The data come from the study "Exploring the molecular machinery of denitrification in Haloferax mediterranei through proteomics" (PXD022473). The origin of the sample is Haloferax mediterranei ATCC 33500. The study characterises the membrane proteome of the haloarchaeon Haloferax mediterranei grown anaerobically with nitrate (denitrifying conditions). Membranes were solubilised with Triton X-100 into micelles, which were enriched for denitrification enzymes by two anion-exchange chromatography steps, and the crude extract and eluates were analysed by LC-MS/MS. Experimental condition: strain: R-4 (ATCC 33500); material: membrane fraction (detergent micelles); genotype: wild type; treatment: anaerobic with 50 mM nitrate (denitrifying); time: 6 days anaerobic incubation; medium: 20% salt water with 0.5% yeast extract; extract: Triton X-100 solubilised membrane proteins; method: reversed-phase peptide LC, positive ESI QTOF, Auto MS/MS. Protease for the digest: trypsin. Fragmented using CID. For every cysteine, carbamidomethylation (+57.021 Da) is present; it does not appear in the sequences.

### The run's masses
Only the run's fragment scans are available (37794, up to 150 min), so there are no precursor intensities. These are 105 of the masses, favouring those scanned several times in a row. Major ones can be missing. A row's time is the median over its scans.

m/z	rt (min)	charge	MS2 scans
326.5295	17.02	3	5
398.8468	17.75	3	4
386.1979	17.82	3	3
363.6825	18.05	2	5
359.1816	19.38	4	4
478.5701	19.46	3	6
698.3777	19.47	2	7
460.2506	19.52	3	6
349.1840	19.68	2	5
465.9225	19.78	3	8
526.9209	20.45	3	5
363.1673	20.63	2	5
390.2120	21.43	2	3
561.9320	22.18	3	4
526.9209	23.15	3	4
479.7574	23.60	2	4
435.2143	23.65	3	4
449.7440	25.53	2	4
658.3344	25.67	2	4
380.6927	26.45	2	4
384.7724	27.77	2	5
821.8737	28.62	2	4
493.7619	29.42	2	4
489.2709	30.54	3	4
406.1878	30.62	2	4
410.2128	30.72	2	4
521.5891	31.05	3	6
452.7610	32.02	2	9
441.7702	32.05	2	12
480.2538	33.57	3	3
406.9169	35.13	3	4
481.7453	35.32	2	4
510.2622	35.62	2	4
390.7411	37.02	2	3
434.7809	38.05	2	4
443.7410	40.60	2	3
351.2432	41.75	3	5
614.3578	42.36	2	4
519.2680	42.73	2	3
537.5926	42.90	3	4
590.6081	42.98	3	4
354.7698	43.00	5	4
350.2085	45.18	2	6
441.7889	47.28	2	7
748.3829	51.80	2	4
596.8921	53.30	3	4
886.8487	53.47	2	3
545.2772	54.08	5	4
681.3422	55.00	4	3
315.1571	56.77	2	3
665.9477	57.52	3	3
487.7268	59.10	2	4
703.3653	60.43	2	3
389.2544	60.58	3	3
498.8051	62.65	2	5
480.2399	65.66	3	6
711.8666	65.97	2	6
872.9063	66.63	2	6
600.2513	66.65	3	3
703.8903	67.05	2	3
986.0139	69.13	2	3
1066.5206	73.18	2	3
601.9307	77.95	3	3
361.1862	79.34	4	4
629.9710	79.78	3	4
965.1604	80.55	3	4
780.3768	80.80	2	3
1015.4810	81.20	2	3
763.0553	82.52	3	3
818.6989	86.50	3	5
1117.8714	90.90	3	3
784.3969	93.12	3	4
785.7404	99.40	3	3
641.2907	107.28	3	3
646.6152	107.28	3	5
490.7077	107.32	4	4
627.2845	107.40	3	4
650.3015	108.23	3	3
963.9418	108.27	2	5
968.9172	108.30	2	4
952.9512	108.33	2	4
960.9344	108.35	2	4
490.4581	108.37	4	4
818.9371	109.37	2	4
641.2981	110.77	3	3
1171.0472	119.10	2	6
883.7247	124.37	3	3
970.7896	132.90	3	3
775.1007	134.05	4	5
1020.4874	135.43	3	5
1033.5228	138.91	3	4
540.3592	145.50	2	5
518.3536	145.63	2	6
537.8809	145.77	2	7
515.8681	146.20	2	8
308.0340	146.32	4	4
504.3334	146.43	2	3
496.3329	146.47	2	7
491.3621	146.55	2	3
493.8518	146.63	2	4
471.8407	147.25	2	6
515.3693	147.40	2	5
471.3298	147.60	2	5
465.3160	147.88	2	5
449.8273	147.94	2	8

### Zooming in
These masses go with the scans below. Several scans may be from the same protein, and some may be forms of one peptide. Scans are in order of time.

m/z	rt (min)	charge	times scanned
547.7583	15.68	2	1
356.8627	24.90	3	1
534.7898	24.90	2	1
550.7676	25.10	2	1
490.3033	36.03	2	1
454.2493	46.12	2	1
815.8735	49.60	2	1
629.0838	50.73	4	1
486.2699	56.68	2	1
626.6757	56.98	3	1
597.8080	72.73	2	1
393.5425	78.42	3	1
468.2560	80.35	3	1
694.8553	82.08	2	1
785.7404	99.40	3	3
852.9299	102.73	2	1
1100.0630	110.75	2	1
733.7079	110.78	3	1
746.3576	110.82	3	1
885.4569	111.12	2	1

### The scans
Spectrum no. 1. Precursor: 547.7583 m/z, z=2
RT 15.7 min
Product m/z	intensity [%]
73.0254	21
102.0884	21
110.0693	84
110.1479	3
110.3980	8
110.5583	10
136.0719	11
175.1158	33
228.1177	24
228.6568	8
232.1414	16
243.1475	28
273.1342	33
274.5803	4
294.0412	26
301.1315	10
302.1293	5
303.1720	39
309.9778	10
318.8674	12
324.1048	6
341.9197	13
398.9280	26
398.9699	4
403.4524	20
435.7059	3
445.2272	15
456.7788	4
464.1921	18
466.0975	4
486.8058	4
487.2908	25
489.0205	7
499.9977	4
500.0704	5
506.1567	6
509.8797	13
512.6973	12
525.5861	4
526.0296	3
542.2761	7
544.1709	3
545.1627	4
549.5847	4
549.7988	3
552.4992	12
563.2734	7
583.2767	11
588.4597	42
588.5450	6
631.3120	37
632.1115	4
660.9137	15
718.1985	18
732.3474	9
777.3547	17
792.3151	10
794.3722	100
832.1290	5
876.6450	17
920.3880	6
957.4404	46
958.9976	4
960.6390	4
Potential peptides:
1. HYYVNDAGR: secure
From: Arginine--tRNA ligase (argS, I3R1D8)
Marked peaks:
| m/z | ion |
|---|---|
| 794.3722 | y7 |
| 110.0693 | immonium H |
| 957.4404 | y8 |
| 303.1720 | y3 |
| 631.3120 | y6 |
| 273.1342 | a2 |
| 175.1158 | y1 |
| 464.1921 | b3 |
| 777.3547 | y7-NH3 |
| 232.1414 | y2 |
| 301.1315 | b2 |
| 920.3880 | b8 |

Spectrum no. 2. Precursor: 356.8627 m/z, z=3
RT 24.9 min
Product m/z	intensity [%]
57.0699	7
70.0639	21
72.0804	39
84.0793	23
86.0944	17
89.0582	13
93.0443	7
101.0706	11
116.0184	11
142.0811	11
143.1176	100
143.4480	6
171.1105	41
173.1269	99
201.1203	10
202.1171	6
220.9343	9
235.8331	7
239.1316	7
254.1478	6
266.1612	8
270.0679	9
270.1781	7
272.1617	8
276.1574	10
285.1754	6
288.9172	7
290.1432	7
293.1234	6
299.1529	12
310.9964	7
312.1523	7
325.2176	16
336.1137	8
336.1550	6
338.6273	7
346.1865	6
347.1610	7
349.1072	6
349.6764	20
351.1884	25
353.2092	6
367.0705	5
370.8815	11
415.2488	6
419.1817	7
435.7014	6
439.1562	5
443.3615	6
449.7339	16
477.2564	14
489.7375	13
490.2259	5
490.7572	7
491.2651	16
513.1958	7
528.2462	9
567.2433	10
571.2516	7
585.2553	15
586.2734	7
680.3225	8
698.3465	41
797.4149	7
Potential peptides:
1. AVTVLGEDHK: secure
From: Arginine--tRNA ligase (argS, I3R1D8)
Marked peaks:
| m/z | ion |
|---|---|
| 143.1176 | a2 |
| 171.1105 | b2 |
| 698.3465 | y6 |
| 72.0804 | immonium V |
| 351.1884 | prec-NH3+++ |
| 84.0793 | immonium K-NH3 |
| 349.6764 | y6++ |
| 86.0944 | immonium L/I |
| 449.7339 | y8++ |
| 585.2553 | y5 |
| 567.2433 | y5-H2O |
| 528.2462 | y4 |
| 266.1612 | y2-H2O |
| 272.1617 | b3 |
| 490.7572 | y9-NH3++ |
| 797.4149 | y7 |
| 254.1478 | b3-H2O |
| 439.1562 | GEDH internal |

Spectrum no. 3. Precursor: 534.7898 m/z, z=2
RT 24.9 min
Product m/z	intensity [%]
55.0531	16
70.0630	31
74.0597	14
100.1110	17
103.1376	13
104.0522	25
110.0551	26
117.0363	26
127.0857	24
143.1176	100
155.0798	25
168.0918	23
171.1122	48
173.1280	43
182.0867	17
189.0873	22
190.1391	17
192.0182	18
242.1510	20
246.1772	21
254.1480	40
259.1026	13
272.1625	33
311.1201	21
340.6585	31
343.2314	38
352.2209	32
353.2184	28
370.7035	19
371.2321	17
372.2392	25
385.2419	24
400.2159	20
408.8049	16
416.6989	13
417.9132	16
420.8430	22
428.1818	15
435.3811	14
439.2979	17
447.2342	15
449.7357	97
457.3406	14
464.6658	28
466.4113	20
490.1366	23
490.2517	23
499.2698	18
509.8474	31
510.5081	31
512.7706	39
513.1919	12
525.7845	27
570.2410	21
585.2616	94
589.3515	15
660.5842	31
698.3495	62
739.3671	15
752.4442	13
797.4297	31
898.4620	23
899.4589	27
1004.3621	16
The same neutral mass as scan 2, in a different charge state and at about the same time. Shared peaks include scan 2's b2, b3, y5, y6, y7 and y8++.
Potential peptides:
1. AVTVLGEDHK: secure
From: Arginine--tRNA ligase (argS, I3R1D8)
Marked peaks:
| m/z | ion |
|---|---|
| 143.1176 | a2 |
| 449.7357 | y8++ |
| 585.2616 | y5 |
| 698.3495 | y6 |
| 171.1122 | b2 |
| 254.1480 | b3-H2O |
| 272.1625 | b3 |
| 797.4297 | y7 |
| 353.2184 | b4-H2O |
| 525.7845 | prec-H2O++ |
| 898.4620 | y8 |
| 499.2698 | y9++ |
| 371.2321 | b4 |
| 74.0597 | immonium T |

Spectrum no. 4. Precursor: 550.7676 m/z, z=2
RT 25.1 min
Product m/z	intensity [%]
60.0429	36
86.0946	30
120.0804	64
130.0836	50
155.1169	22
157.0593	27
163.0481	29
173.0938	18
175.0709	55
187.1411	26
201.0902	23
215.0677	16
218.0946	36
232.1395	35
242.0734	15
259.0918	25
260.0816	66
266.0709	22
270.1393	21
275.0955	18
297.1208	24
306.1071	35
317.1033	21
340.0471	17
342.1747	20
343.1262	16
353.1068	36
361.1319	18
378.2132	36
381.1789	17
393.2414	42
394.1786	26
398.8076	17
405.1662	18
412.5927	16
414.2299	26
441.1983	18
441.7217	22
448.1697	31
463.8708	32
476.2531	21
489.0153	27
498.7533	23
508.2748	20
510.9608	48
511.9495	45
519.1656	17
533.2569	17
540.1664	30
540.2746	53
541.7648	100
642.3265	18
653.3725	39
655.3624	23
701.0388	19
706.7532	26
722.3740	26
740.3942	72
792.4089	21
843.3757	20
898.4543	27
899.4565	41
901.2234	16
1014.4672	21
Potential peptides:
1. SDGTSLYTTR: probable
From: Arginine--tRNA ligase (argS, I3R1D8)
Marked peaks:
| m/z | ion |
|---|---|
| 541.7648 | prec-H2O++ |
| 740.3942 | y6 |
| 175.0709 | a2 |
| 540.2746 | y4 |
| 653.3725 | y5 |
| 60.0429 | immonium S |
| 448.1697 | b5 |
| 86.0946 | immonium L/I |
| 898.4543 | y8 |
| 722.3740 | y6-H2O |
| 361.1319 | b4 |
| 343.1262 | b4-H2O |
| 242.0734 | b3-H2O |

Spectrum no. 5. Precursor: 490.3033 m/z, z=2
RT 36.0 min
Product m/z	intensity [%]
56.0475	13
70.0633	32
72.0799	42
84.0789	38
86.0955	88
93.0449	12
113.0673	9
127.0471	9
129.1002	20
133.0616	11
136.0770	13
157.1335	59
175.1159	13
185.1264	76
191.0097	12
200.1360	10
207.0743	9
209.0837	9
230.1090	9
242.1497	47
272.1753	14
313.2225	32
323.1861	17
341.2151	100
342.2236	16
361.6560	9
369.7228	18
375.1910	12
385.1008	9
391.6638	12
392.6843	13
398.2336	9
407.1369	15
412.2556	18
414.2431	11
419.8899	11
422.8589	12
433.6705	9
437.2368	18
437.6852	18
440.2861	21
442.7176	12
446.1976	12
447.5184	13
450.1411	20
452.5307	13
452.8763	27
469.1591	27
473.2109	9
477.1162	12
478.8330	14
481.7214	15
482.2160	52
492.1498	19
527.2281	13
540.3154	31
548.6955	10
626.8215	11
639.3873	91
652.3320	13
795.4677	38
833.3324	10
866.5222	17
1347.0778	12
Potential peptides:
1. LAGVVGAAPPK: secure
From: Arginine--tRNA ligase (argS, I3R1D8)
Marked peaks:
| m/z | ion |
|---|---|
| 341.2151 | b4 |
| 639.3873 | b8 |
| 86.0955 | immonium L/I |
| 185.1264 | b2 |
| 157.1335 | a2 |
| 242.1497 | b3 |
| 72.0799 | immonium V |
| 795.4677 | y9 |
| 313.2225 | a4 |
| 70.0633 | immonium P |
| 540.3154 | y6 |
| 440.2861 | b5 |
| 412.2556 | y4 |
| 369.7228 | y8++ |
| 866.5222 | y10 |
| 398.2336 | y9++ |

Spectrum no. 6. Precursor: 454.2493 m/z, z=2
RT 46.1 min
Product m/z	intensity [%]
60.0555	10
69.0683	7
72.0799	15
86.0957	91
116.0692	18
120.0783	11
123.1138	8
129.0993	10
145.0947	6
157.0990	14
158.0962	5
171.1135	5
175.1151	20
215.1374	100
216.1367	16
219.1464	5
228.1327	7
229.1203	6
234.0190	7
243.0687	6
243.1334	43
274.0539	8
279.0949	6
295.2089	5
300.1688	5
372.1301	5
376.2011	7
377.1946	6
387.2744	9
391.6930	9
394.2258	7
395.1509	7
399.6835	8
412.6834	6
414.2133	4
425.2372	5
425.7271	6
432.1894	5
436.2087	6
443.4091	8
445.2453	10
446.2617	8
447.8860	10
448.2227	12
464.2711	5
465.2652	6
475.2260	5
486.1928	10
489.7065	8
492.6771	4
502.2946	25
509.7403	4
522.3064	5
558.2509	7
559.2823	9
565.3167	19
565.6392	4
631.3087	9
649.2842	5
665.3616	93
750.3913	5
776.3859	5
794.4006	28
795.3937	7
Potential peptides:
1. IEYDLVR: probable
From: Arginine--tRNA ligase (argS, I3R1D8)
Marked peaks:
| m/z | ion |
|---|---|
| 215.1374 | a2 |
| 665.3616 | y5 |
| 86.0957 | immonium L/I |
| 243.1334 | b2 |
| 794.4006 | y6 |
| 502.2946 | y4 |
| 72.0799 | immonium V |
| 445.2453 | prec-H2O++ |
| 387.2744 | y3 |
| 279.0949 | YD internal |
| 776.3859 | y6-H2O |

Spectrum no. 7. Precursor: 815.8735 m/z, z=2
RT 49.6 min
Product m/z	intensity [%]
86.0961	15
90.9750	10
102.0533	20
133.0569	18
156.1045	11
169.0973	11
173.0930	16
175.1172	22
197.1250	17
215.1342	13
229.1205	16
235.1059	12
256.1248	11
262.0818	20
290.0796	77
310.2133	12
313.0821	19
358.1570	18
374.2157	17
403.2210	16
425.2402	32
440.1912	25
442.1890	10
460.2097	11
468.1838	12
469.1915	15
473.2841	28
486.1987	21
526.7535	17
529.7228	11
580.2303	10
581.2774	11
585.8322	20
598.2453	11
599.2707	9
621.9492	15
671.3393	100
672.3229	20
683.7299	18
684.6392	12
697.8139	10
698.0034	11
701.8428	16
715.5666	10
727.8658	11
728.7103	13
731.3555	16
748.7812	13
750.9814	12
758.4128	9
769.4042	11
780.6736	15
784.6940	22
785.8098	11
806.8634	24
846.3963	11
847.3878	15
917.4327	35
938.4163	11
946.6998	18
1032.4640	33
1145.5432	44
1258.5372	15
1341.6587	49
Potential peptides:
1. ECPVLDADEEVGAAR: secure
From: Arginine--tRNA ligase (argS, I3R1D8)
Marked peaks:
| m/z | ion |
|---|---|
| 671.3393 | y13++ |
| 290.0796 | b2 |
| 1341.6587 | y13 |
| 1145.5432 | y11 |
| 917.4327 | y9 |
| 1032.4640 | y10 |
| 425.2402 | PVLD internal |
| 473.2841 | y5 |
| 806.8634 | prec-H2O++ |
| 175.1172 | y1 |
| 486.1987 | b4 |
| 102.0533 | a1 |
| 262.0818 | a2 |
| 374.2157 | y4 |
| 229.1205 | LD internal |
| 731.3555 | y7 |
| 86.0961 | immonium L/I |
| 468.1838 | b4-H2O |
| 310.2133 | PVL internal |
| 846.3963 | y8 |
| 581.2774 | b5-H2O |

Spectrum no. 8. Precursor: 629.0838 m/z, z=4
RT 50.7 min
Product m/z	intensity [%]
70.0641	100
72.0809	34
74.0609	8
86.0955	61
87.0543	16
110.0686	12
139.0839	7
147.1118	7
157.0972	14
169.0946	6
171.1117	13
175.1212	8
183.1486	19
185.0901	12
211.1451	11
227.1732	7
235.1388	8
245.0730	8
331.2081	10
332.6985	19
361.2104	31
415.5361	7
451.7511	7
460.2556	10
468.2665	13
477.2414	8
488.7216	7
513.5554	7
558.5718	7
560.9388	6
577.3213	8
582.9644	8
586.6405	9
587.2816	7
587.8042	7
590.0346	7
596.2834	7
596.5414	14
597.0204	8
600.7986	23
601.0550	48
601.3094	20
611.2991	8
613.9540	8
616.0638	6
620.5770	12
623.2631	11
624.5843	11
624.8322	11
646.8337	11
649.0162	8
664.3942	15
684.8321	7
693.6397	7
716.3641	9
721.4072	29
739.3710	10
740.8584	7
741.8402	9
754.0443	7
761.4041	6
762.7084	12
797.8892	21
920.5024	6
Potential peptides:
1. LPSTGDSVVVEHTSANPTGPVHVGR: probable
From: Arginine--tRNA ligase (argS, I3R1D8)
Marked peaks:
| m/z | ion |
|---|---|
| 70.0641 | immonium P |
| 86.0955 | immonium L/I |
| 601.0550 | y24++++ iso1 |
| 72.0809 | immonium V |
| 361.2104 | y7++ |
| 721.4072 | y7 |
| 600.7986 | y24++++ |
| 797.8892 | b16++ |
| 601.3094 | y24++++ iso2 |
| 183.1486 | a2 |
| 332.6985 | y6++ |
| 87.0543 | immonium N |
| 664.3942 | y6 |
| 157.0972 | VG internal |
| 468.2665 | y4 |
| 110.0686 | immonium H |
| 185.0901 | PS internal |
| 211.1451 | b2 |
| 646.8337 | y13++ |
| 739.3710 | y22+++ |
| 331.2081 | y3 |
| 460.2556 | y9++ |
| 477.2414 | y14+++ |
| 175.1212 | y1 |
| 611.2991 | b12++ |
| 74.0609 | immonium T |
| 451.7511 | y9-NH3++ |
| 587.8042 | y12-NH3++ |
| 740.8584 | b15++ |

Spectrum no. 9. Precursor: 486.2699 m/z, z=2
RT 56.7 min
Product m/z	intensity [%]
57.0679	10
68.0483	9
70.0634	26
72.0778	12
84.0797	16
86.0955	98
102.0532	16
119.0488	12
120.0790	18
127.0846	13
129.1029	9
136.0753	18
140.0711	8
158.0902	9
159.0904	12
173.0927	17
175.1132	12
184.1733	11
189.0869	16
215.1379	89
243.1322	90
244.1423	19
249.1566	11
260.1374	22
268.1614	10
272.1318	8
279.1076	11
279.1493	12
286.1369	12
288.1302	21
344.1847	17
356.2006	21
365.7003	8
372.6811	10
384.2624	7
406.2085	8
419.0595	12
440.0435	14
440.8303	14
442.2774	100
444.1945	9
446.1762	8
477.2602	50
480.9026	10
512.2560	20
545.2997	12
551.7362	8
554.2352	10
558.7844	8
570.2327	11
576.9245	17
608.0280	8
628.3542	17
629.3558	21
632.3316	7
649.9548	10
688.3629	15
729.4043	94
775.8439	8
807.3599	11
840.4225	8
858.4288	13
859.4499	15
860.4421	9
Potential peptides:
1. LETWPGIR: probable
From: DUF502 domain-containing protein (HFX_0315, I3R1E4)
Marked peaks:
| m/z | ion |
|---|---|
| 442.2774 | y4 |
| 86.0955 | immonium L/I |
| 729.4043 | y6 |
| 243.1322 | b2 |
| 215.1379 | a2 |
| 477.2602 | prec-H2O++ |
| 70.0634 | immonium P |
| 356.2006 | y6-H2O++ |
| 512.2560 | b4-H2O |
| 344.1847 | b3 |
| 628.3542 | y5 |
| 159.0904 | immonium W |
| 158.0902 | y1-NH3 |
| 840.4225 | y7-H2O |

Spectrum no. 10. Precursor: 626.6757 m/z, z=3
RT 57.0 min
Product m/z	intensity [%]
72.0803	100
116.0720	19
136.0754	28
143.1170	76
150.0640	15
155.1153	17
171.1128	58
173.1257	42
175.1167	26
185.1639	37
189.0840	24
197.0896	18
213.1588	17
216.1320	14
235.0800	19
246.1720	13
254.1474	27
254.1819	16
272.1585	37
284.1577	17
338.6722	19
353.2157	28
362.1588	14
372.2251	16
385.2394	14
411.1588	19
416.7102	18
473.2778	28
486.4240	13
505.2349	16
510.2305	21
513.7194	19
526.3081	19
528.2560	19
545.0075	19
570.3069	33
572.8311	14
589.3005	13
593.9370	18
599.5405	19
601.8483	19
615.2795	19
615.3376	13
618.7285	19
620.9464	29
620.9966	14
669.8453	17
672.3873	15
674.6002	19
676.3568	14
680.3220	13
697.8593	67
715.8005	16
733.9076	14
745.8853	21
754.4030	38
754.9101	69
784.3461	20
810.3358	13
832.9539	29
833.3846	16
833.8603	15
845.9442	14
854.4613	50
Potential peptides:
1. AVTVLGEDHK(carb)LQAGQLR: outside chance
From: Arginine--tRNA ligase (argS, I3R1D8), if the peptide is right
Marked peaks:
| m/z | ion |
|---|---|
| 72.0803 | immonium V |
| 143.1170 | a2 |
| 754.9101 | y13++ iso1 |
| 697.8593 | y12++ |
| 171.1128 | b2 |
| 854.4613 | y15++ |
| 754.4030 | y13++ |
| 272.1585 | b3 |
| 353.2157 | b4-H2O |
| 473.2778 | y4 |
| 254.1474 | b3-H2O |
| 175.1167 | y1 |
| 745.8853 | y13-NH3++ |
| 672.3873 | y6 |
| 845.9442 | y15-NH3++ |
| 620.9966 | prec-NH3+++ |

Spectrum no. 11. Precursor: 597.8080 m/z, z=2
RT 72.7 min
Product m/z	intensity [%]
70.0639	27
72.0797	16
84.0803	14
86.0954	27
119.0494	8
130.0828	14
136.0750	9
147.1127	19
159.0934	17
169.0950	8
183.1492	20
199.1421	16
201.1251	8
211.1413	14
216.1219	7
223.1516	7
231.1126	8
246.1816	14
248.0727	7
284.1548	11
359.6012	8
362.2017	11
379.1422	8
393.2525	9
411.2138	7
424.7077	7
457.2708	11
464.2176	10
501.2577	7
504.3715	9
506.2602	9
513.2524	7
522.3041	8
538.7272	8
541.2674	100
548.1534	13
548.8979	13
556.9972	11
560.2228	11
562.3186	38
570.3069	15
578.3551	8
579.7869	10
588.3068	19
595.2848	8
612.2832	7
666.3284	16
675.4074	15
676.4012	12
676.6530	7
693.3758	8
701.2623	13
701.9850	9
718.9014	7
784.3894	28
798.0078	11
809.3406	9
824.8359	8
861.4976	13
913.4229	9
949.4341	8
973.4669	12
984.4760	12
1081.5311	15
Potential peptides:
1. LPAEFDEFVK: secure
From: Arginine--tRNA ligase (argS, I3R1D8)
Marked peaks:
| m/z | ion |
|---|---|
| 541.2674 | y9++ |
| 784.3894 | y6 |
| 86.0954 | immonium L/I |
| 70.0639 | immonium P |
| 183.1492 | a2 |
| 147.1127 | y1 |
| 72.0797 | immonium V |
| 1081.5311 | y9 |
| 84.0803 | immonium K-NH3 |
| 211.1413 | b2 |
| 246.1816 | y2 |
| 984.4760 | y8 |
| 393.2525 | y3 |
| 913.4229 | y7 |
| 949.4341 | b8 |

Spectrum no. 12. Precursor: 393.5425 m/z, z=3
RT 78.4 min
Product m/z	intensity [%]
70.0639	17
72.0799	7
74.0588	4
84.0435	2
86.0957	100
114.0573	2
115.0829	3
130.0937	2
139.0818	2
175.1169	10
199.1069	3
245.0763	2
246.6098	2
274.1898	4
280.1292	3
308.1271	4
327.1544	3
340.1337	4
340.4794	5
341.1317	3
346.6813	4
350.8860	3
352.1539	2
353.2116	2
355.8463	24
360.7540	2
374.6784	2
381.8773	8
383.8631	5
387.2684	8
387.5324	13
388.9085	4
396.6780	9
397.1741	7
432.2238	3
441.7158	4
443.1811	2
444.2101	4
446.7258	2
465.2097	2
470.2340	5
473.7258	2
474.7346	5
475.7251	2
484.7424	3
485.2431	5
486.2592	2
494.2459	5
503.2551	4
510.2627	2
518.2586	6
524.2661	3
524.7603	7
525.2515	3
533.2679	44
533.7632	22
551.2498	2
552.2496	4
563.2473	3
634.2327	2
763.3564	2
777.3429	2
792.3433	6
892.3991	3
Potential peptides:
1. DRIEYDLVR: favoured
From: Arginine--tRNA ligase (argS, I3R1D8), if the peptide is right
Marked peaks:
| m/z | ion |
|---|---|
| 86.0957 | immonium L/I |
| 387.5324 | prec-H2O+++ |
| 175.1169 | y1 |
| 396.6780 | b6++ |
| 387.2684 | y3 |
| 72.0799 | immonium V |
| 792.3433 | b6 |
| 494.2459 | b8-NH3++ |
| 444.2101 | b7-H2O++ |
| 274.1898 | y2 |
| 84.0435 | immonium E-H2O |

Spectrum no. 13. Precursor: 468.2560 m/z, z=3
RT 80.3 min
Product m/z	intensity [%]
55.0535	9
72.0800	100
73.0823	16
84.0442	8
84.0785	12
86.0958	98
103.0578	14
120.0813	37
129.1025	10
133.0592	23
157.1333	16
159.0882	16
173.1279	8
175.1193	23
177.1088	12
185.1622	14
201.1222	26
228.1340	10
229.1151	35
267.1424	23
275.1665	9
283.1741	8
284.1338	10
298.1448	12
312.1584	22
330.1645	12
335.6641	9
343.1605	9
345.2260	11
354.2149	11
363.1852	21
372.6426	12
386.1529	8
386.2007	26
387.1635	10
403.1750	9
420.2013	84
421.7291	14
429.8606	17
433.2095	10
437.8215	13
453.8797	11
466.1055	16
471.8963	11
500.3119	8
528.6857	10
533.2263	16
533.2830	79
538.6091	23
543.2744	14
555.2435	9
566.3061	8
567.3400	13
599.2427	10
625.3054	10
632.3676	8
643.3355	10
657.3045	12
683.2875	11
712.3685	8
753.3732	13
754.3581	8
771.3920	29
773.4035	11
Potential peptides:
1. VETVVDQVLGGMR: probable
From: Arginine--tRNA ligase (argS, I3R1D8)
Marked peaks:
| m/z | ion |
|---|---|
| 72.0800 | immonium V |
| 86.0958 | immonium L/I |
| 420.2013 | y4 |
| 533.2830 | y5 |
| 229.1151 | b2 |
| 771.3920 | b7 |
| 201.1222 | a2 |
| 175.1193 | y1 |
| 267.1424 | y5++ |
| 312.1584 | b3-H2O |
| 363.1852 | y3 |
| 73.0823 | immonium V iso1 |
| 753.3732 | b7-H2O |
| 330.1645 | b3 |
| 643.3355 | b6 |
| 228.1340 | QV internal |
| 343.1605 | VDQ internal |
| 403.1750 | y4-NH3 |
| 84.0442 | immonium E-H2O |
| 754.3581 | b7-NH3 |

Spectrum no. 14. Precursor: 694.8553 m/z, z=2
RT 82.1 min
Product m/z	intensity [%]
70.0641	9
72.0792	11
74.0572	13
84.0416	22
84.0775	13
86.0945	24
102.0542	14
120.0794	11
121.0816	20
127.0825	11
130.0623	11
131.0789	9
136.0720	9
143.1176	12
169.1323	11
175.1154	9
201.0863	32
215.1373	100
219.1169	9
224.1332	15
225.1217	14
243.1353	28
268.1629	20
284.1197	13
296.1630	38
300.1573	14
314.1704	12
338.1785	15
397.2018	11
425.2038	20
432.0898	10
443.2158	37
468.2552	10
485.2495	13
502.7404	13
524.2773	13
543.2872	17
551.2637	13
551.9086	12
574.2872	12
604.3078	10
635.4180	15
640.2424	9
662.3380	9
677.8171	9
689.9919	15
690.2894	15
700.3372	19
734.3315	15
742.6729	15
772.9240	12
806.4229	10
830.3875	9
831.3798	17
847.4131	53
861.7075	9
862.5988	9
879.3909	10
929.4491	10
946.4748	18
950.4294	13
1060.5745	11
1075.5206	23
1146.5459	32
Potential peptides:
1. ELAEVFNTFYR: probable
From: Arginine--tRNA ligase (argS, I3R1D8)
Marked peaks:
| m/z | ion |
|---|---|
| 215.1373 | a2 |
| 847.4131 | y6 |
| 296.1630 | b3-H2O |
| 443.2158 | b4 |
| 201.0863 | AE internal |
| 1146.5459 | y9 |
| 243.1353 | b2 |
| 86.0945 | immonium L/I |
| 1075.5206 | y8 |
| 425.2038 | b4-H2O |
| 700.3372 | y5 |
| 946.4748 | y7 |
| 338.1785 | y2 |
| 225.1217 | b2-H2O |
| 300.1573 | AEV internal |
| 102.0542 | a1 |
| 485.2495 | y3 |
| 524.2773 | b5-H2O |
| 314.1704 | b3 |
| 72.0792 | immonium V |
| 120.0794 | immonium F |
| 929.4491 | y7-NH3 |
| 830.3875 | y6-NH3 |

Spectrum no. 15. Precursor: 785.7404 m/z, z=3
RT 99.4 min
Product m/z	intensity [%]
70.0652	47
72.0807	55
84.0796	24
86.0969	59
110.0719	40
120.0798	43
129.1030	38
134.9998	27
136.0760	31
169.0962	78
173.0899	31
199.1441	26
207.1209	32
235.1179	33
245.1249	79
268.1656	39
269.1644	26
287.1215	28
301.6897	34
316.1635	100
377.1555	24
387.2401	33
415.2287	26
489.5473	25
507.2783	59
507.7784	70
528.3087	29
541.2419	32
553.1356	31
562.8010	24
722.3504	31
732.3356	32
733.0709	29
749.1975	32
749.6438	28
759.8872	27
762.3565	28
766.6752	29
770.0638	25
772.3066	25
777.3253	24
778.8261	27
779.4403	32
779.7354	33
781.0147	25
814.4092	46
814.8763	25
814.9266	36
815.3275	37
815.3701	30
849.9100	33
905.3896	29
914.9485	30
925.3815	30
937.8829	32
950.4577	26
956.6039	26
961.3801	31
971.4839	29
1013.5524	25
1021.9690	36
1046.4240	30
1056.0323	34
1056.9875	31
Potential peptides:
1. FPAVIEAAADDLEPHTIATFAR: probable
From: Arginine--tRNA ligase (argS, I3R1D8)
Marked peaks:
| m/z | ion |
|---|---|
| 316.1635 | b3 |
| 245.1249 | b2 |
| 507.7784 | y9++ iso1 |
| 507.2783 | y9++ |
| 86.0969 | immonium L/I |
| 72.0807 | immonium V |
| 70.0652 | immonium P |
| 814.4092 | y15++ |
| 120.0798 | immonium F |
| 110.0719 | immonium H |
| 268.1656 | PAV internal |
| 1056.0323 | y20++ |
| 849.9100 | y16++ |
| 779.7354 | prec-H2O+++ |
| 779.4403 | y7 |
| 528.3087 | b5 |
| 415.2287 | b4 |
| 1013.5524 | y9 |
| 562.8010 | y10-H2O++ |

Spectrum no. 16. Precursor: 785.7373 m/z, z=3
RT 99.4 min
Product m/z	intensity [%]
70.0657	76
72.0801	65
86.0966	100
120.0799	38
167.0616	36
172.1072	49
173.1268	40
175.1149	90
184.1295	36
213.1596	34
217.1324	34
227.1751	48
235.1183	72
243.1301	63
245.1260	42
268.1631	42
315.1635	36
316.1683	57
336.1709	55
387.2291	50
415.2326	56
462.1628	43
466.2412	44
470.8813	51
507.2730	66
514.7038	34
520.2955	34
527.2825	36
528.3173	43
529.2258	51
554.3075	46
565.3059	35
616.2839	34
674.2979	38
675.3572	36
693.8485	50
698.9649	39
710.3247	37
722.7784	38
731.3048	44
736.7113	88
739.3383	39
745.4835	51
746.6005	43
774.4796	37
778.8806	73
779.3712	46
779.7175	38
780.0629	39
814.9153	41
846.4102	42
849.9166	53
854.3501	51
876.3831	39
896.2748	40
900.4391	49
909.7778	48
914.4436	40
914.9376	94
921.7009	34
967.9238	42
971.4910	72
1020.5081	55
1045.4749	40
Same precursor as scan 15 and at about the same time. Shared peaks include scan 15's b2, b3, b4, b5, y9++ and y16++.
Potential peptides:
1. FPAVIEAAADDLEPHTIATFAR: probable
From: Arginine--tRNA ligase (argS, I3R1D8)
Marked peaks:
| m/z | ion |
|---|---|
| 86.0966 | immonium L/I |
| 175.1149 | y1 |
| 736.7113 | y21+++ |
| 70.0657 | immonium P |
| 778.8806 | y14++ |
| 507.2730 | y9++ |
| 72.0801 | immonium V |
| 316.1683 | b3 |
| 415.2326 | b4 |
| 1020.5081 | y19++ |
| 849.9166 | y16++ |
| 528.3173 | b5 |
| 268.1631 | PAV internal |
| 245.1260 | b2 |
| 914.4436 | y17++ |
| 780.0629 | prec-NH3+++ |
| 120.0799 | immonium F |
| 779.7175 | prec-H2O+++ |
| 565.3059 | y5 |
| 217.1324 | a2 |

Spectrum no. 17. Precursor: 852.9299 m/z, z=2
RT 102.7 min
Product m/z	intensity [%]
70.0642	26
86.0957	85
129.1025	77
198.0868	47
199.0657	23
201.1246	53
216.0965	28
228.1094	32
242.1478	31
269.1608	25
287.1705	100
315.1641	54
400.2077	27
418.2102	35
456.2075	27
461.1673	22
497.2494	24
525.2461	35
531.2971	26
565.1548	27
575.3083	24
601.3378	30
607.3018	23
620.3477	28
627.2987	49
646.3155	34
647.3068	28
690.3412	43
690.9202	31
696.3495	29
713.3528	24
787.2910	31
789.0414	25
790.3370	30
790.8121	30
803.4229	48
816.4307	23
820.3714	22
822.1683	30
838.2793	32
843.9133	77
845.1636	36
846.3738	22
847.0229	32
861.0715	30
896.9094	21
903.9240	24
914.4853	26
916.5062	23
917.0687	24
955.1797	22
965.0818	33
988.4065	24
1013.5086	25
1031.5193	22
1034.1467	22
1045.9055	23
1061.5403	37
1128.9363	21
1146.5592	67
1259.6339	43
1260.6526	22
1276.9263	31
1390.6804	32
Potential peptides:
1. GTGVMLDDLLDEAISR: secure
From: Arginine--tRNA ligase (argS, I3R1D8)
Marked peaks:
| m/z | ion |
|---|---|
| 287.1705 | a4 |
| 86.0957 | immonium L/I |
| 843.9133 | prec-H2O++ |
| 1146.5592 | y10 |
| 315.1641 | b4 |
| 803.4229 | y7 |
| 198.0868 | b3-H2O |
| 1259.6339 | y11 |
| 690.3412 | y6 |
| 1390.6804 | y12 |
| 216.0965 | b3 |
| 1013.5086 | y9-H2O |
| 575.3083 | y5 |
| 916.5062 | y8 |
| 1031.5193 | y9 |

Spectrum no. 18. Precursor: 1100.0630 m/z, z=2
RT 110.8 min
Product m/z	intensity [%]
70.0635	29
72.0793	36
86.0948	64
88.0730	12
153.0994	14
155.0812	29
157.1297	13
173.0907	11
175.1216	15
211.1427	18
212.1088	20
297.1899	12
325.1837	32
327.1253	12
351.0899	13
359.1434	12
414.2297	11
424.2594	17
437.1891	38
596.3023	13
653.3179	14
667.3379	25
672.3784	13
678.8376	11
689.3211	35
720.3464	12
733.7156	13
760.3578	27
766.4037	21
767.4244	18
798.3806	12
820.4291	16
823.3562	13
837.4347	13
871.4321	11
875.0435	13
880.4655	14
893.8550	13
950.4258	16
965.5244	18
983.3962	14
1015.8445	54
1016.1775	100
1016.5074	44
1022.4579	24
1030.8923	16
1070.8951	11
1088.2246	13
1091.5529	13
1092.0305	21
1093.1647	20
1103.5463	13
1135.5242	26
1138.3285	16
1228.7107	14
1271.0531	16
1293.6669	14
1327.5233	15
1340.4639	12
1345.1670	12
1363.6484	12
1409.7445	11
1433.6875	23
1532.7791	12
Potential peptides:
1. NPIVGDAVANLLDFAGNDVER: secure
From: Arginine--tRNA ligase (argS, I3R1D8)
Marked peaks:
| m/z | ion |
|---|---|
| 86.0948 | immonium L/I |
| 72.0793 | immonium V |
| 689.3211 | y6 |
| 325.1837 | b3 |
| 70.0635 | immonium P |
| 760.3578 | y7 |
| 1135.5242 | y10 |
| 667.3379 | b7 |
| 1022.4579 | y9 |
| 1433.6875 | y13 |
| 766.4037 | b8 |
| 424.2594 | b4 |
| 820.4291 | b9-NH3 |
| 175.1216 | y1 |
| 596.3023 | b6 |
| 837.4347 | b9 |
| 1091.5529 | prec-NH3++ |
| 1532.7791 | y14 |
| 297.1899 | a3 |

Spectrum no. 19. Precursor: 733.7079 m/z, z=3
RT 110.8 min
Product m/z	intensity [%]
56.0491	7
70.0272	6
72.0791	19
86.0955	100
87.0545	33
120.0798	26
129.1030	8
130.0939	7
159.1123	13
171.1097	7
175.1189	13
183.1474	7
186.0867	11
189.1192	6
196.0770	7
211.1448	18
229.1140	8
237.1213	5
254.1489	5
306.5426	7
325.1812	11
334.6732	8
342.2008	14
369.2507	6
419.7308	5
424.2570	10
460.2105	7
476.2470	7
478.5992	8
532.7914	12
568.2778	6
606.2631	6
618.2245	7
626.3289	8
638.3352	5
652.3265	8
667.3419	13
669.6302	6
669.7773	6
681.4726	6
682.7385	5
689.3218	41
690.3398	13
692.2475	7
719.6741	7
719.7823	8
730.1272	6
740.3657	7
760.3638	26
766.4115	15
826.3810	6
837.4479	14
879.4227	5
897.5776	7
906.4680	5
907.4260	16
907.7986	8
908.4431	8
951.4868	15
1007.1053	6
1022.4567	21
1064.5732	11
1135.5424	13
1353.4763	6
Same neutral mass as scan 18, in a different charge state and at about the same time. The peaks in common include that scan's b7, b8, b9, y1, y6, y7, y9 and y10.
Potential peptides:
1. NPIVGDAVANLLDFAGNDVER: secure
From: Arginine--tRNA ligase (argS, I3R1D8)
Marked peaks:
| m/z | ion |
|---|---|
| 86.0955 | immonium L/I |
| 689.3218 | y6 |
| 87.0545 | a1 |
| 760.3638 | y7 |
| 120.0798 | immonium F |
| 1022.4567 | y9 |
| 72.0791 | immonium V |
| 211.1448 | PI internal |
| 907.4260 | y8 |
| 766.4115 | b8 |
| 951.4868 | b10 |
| 837.4479 | b9 |
| 342.2008 | LLD internal |
| 175.1189 | y1 |
| 1135.5424 | y10 |
| 667.3419 | b7 |
| 186.0867 | AN internal |
| 1064.5732 | b11 |
| 424.2570 | b4 |
| 183.1474 | PI-CO internal |
| 568.2778 | y10++ |
| 879.4227 | y17-H2O++ |

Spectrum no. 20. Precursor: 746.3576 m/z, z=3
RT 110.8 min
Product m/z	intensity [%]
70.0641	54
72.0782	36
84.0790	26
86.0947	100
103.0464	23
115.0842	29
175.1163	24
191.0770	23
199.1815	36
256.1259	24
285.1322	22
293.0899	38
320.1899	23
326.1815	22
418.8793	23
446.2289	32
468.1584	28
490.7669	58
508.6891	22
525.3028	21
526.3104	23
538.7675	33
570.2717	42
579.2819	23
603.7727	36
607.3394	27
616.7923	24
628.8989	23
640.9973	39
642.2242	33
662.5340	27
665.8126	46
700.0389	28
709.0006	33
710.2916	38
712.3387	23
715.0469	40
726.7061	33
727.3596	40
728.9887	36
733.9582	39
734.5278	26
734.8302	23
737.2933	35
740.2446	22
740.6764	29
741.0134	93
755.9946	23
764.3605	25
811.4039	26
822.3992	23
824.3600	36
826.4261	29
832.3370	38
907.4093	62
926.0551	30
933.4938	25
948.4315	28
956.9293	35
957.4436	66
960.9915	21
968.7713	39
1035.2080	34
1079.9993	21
Potential peptides: no reliable match

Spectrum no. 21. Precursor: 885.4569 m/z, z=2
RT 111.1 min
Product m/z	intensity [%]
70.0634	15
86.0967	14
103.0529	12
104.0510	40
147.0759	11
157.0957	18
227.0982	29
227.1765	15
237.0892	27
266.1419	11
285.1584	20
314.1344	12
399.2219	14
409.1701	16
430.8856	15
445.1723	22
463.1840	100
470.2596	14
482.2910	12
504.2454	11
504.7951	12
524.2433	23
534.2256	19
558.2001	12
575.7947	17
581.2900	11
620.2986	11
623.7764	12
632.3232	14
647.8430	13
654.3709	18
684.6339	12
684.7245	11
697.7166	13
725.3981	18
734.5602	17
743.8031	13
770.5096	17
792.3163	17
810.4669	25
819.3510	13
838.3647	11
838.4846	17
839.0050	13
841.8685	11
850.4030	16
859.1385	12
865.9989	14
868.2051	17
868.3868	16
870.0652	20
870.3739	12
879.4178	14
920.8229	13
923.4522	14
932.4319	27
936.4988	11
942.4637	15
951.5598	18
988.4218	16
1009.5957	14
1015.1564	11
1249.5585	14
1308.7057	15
Potential peptides:
1. NAVANALAIIGVEAPESM: probable
From: Arginine--tRNA ligase (argS, I3R1D8)
Marked peaks:
| m/z | ion |
|---|---|
| 463.1840 | y4 |
| 104.0510 | immonium M |
| 237.0892 | y2 |
| 932.4319 | y9 |
| 524.2433 | b6-NH3 |
| 445.1723 | y4-H2O |
| 285.1584 | b3 |
| 534.2256 | y5 |
| 725.3981 | b8 |
| 951.5598 | b10 |
| 838.4846 | b9 |
| 70.0634 | immonium P |
| 399.2219 | IGVE internal |
| 86.0967 | immonium L/I |
| 819.3510 | y8 |
| 314.1344 | PES internal |

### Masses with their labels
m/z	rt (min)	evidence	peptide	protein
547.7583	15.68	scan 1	HYYVNDAGR	argS
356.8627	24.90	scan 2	AVTVLGEDHK	argS
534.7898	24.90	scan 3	AVTVLGEDHK	argS
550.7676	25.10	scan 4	SDGTSLYTTR	argS
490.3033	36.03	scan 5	LAGVVGAAPPK	argS
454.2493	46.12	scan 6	IEYDLVR	argS
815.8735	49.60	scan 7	ECPVLDADEEVGAAR	argS
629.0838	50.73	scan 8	LPSTGDSVVVEHTSANPTGPVHVGR	argS
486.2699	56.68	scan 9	LETWPGIR	DUF502 domain-containing protein (I3R1E4)
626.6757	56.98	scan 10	AVTVLGEDHK(carb)LQAGQLR (only a guess)	argS, if the peptide is right
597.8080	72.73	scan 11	LPAEFDEFVK	argS
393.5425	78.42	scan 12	DRIEYDLVR (uncertain)	argS, if the peptide is right
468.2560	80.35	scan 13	VETVVDQVLGGMR	argS
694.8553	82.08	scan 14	ELAEVFNTFYR	argS
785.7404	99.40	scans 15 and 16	FPAVIEAAADDLEPHTIATFAR	argS
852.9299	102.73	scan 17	GTGVMLDDLLDEAISR	argS
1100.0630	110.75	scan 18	NPIVGDAVANLLDFAGNDVER	argS
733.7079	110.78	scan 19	NPIVGDAVANLLDFAGNDVER	argS
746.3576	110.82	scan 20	unlabelled	-
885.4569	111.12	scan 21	NAVANALAIIGVEAPESM	argS

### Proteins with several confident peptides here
- Scans 1, 2, 3, 4, 5, 6, 7, 8, 11, 13, 14, 15, 16, 17, 18, 19 and 21: 14 peptides of Arginine--tRNA ligase (argS, I3R1D8). These scans cover residues 48-58, 110-134, 137-166, 192-198, 240-252, 258-267, 315-324, 339-348, 389-404, 514-561 and 570-587 of its 587 residues. Scans 10 and 12 may belong here too.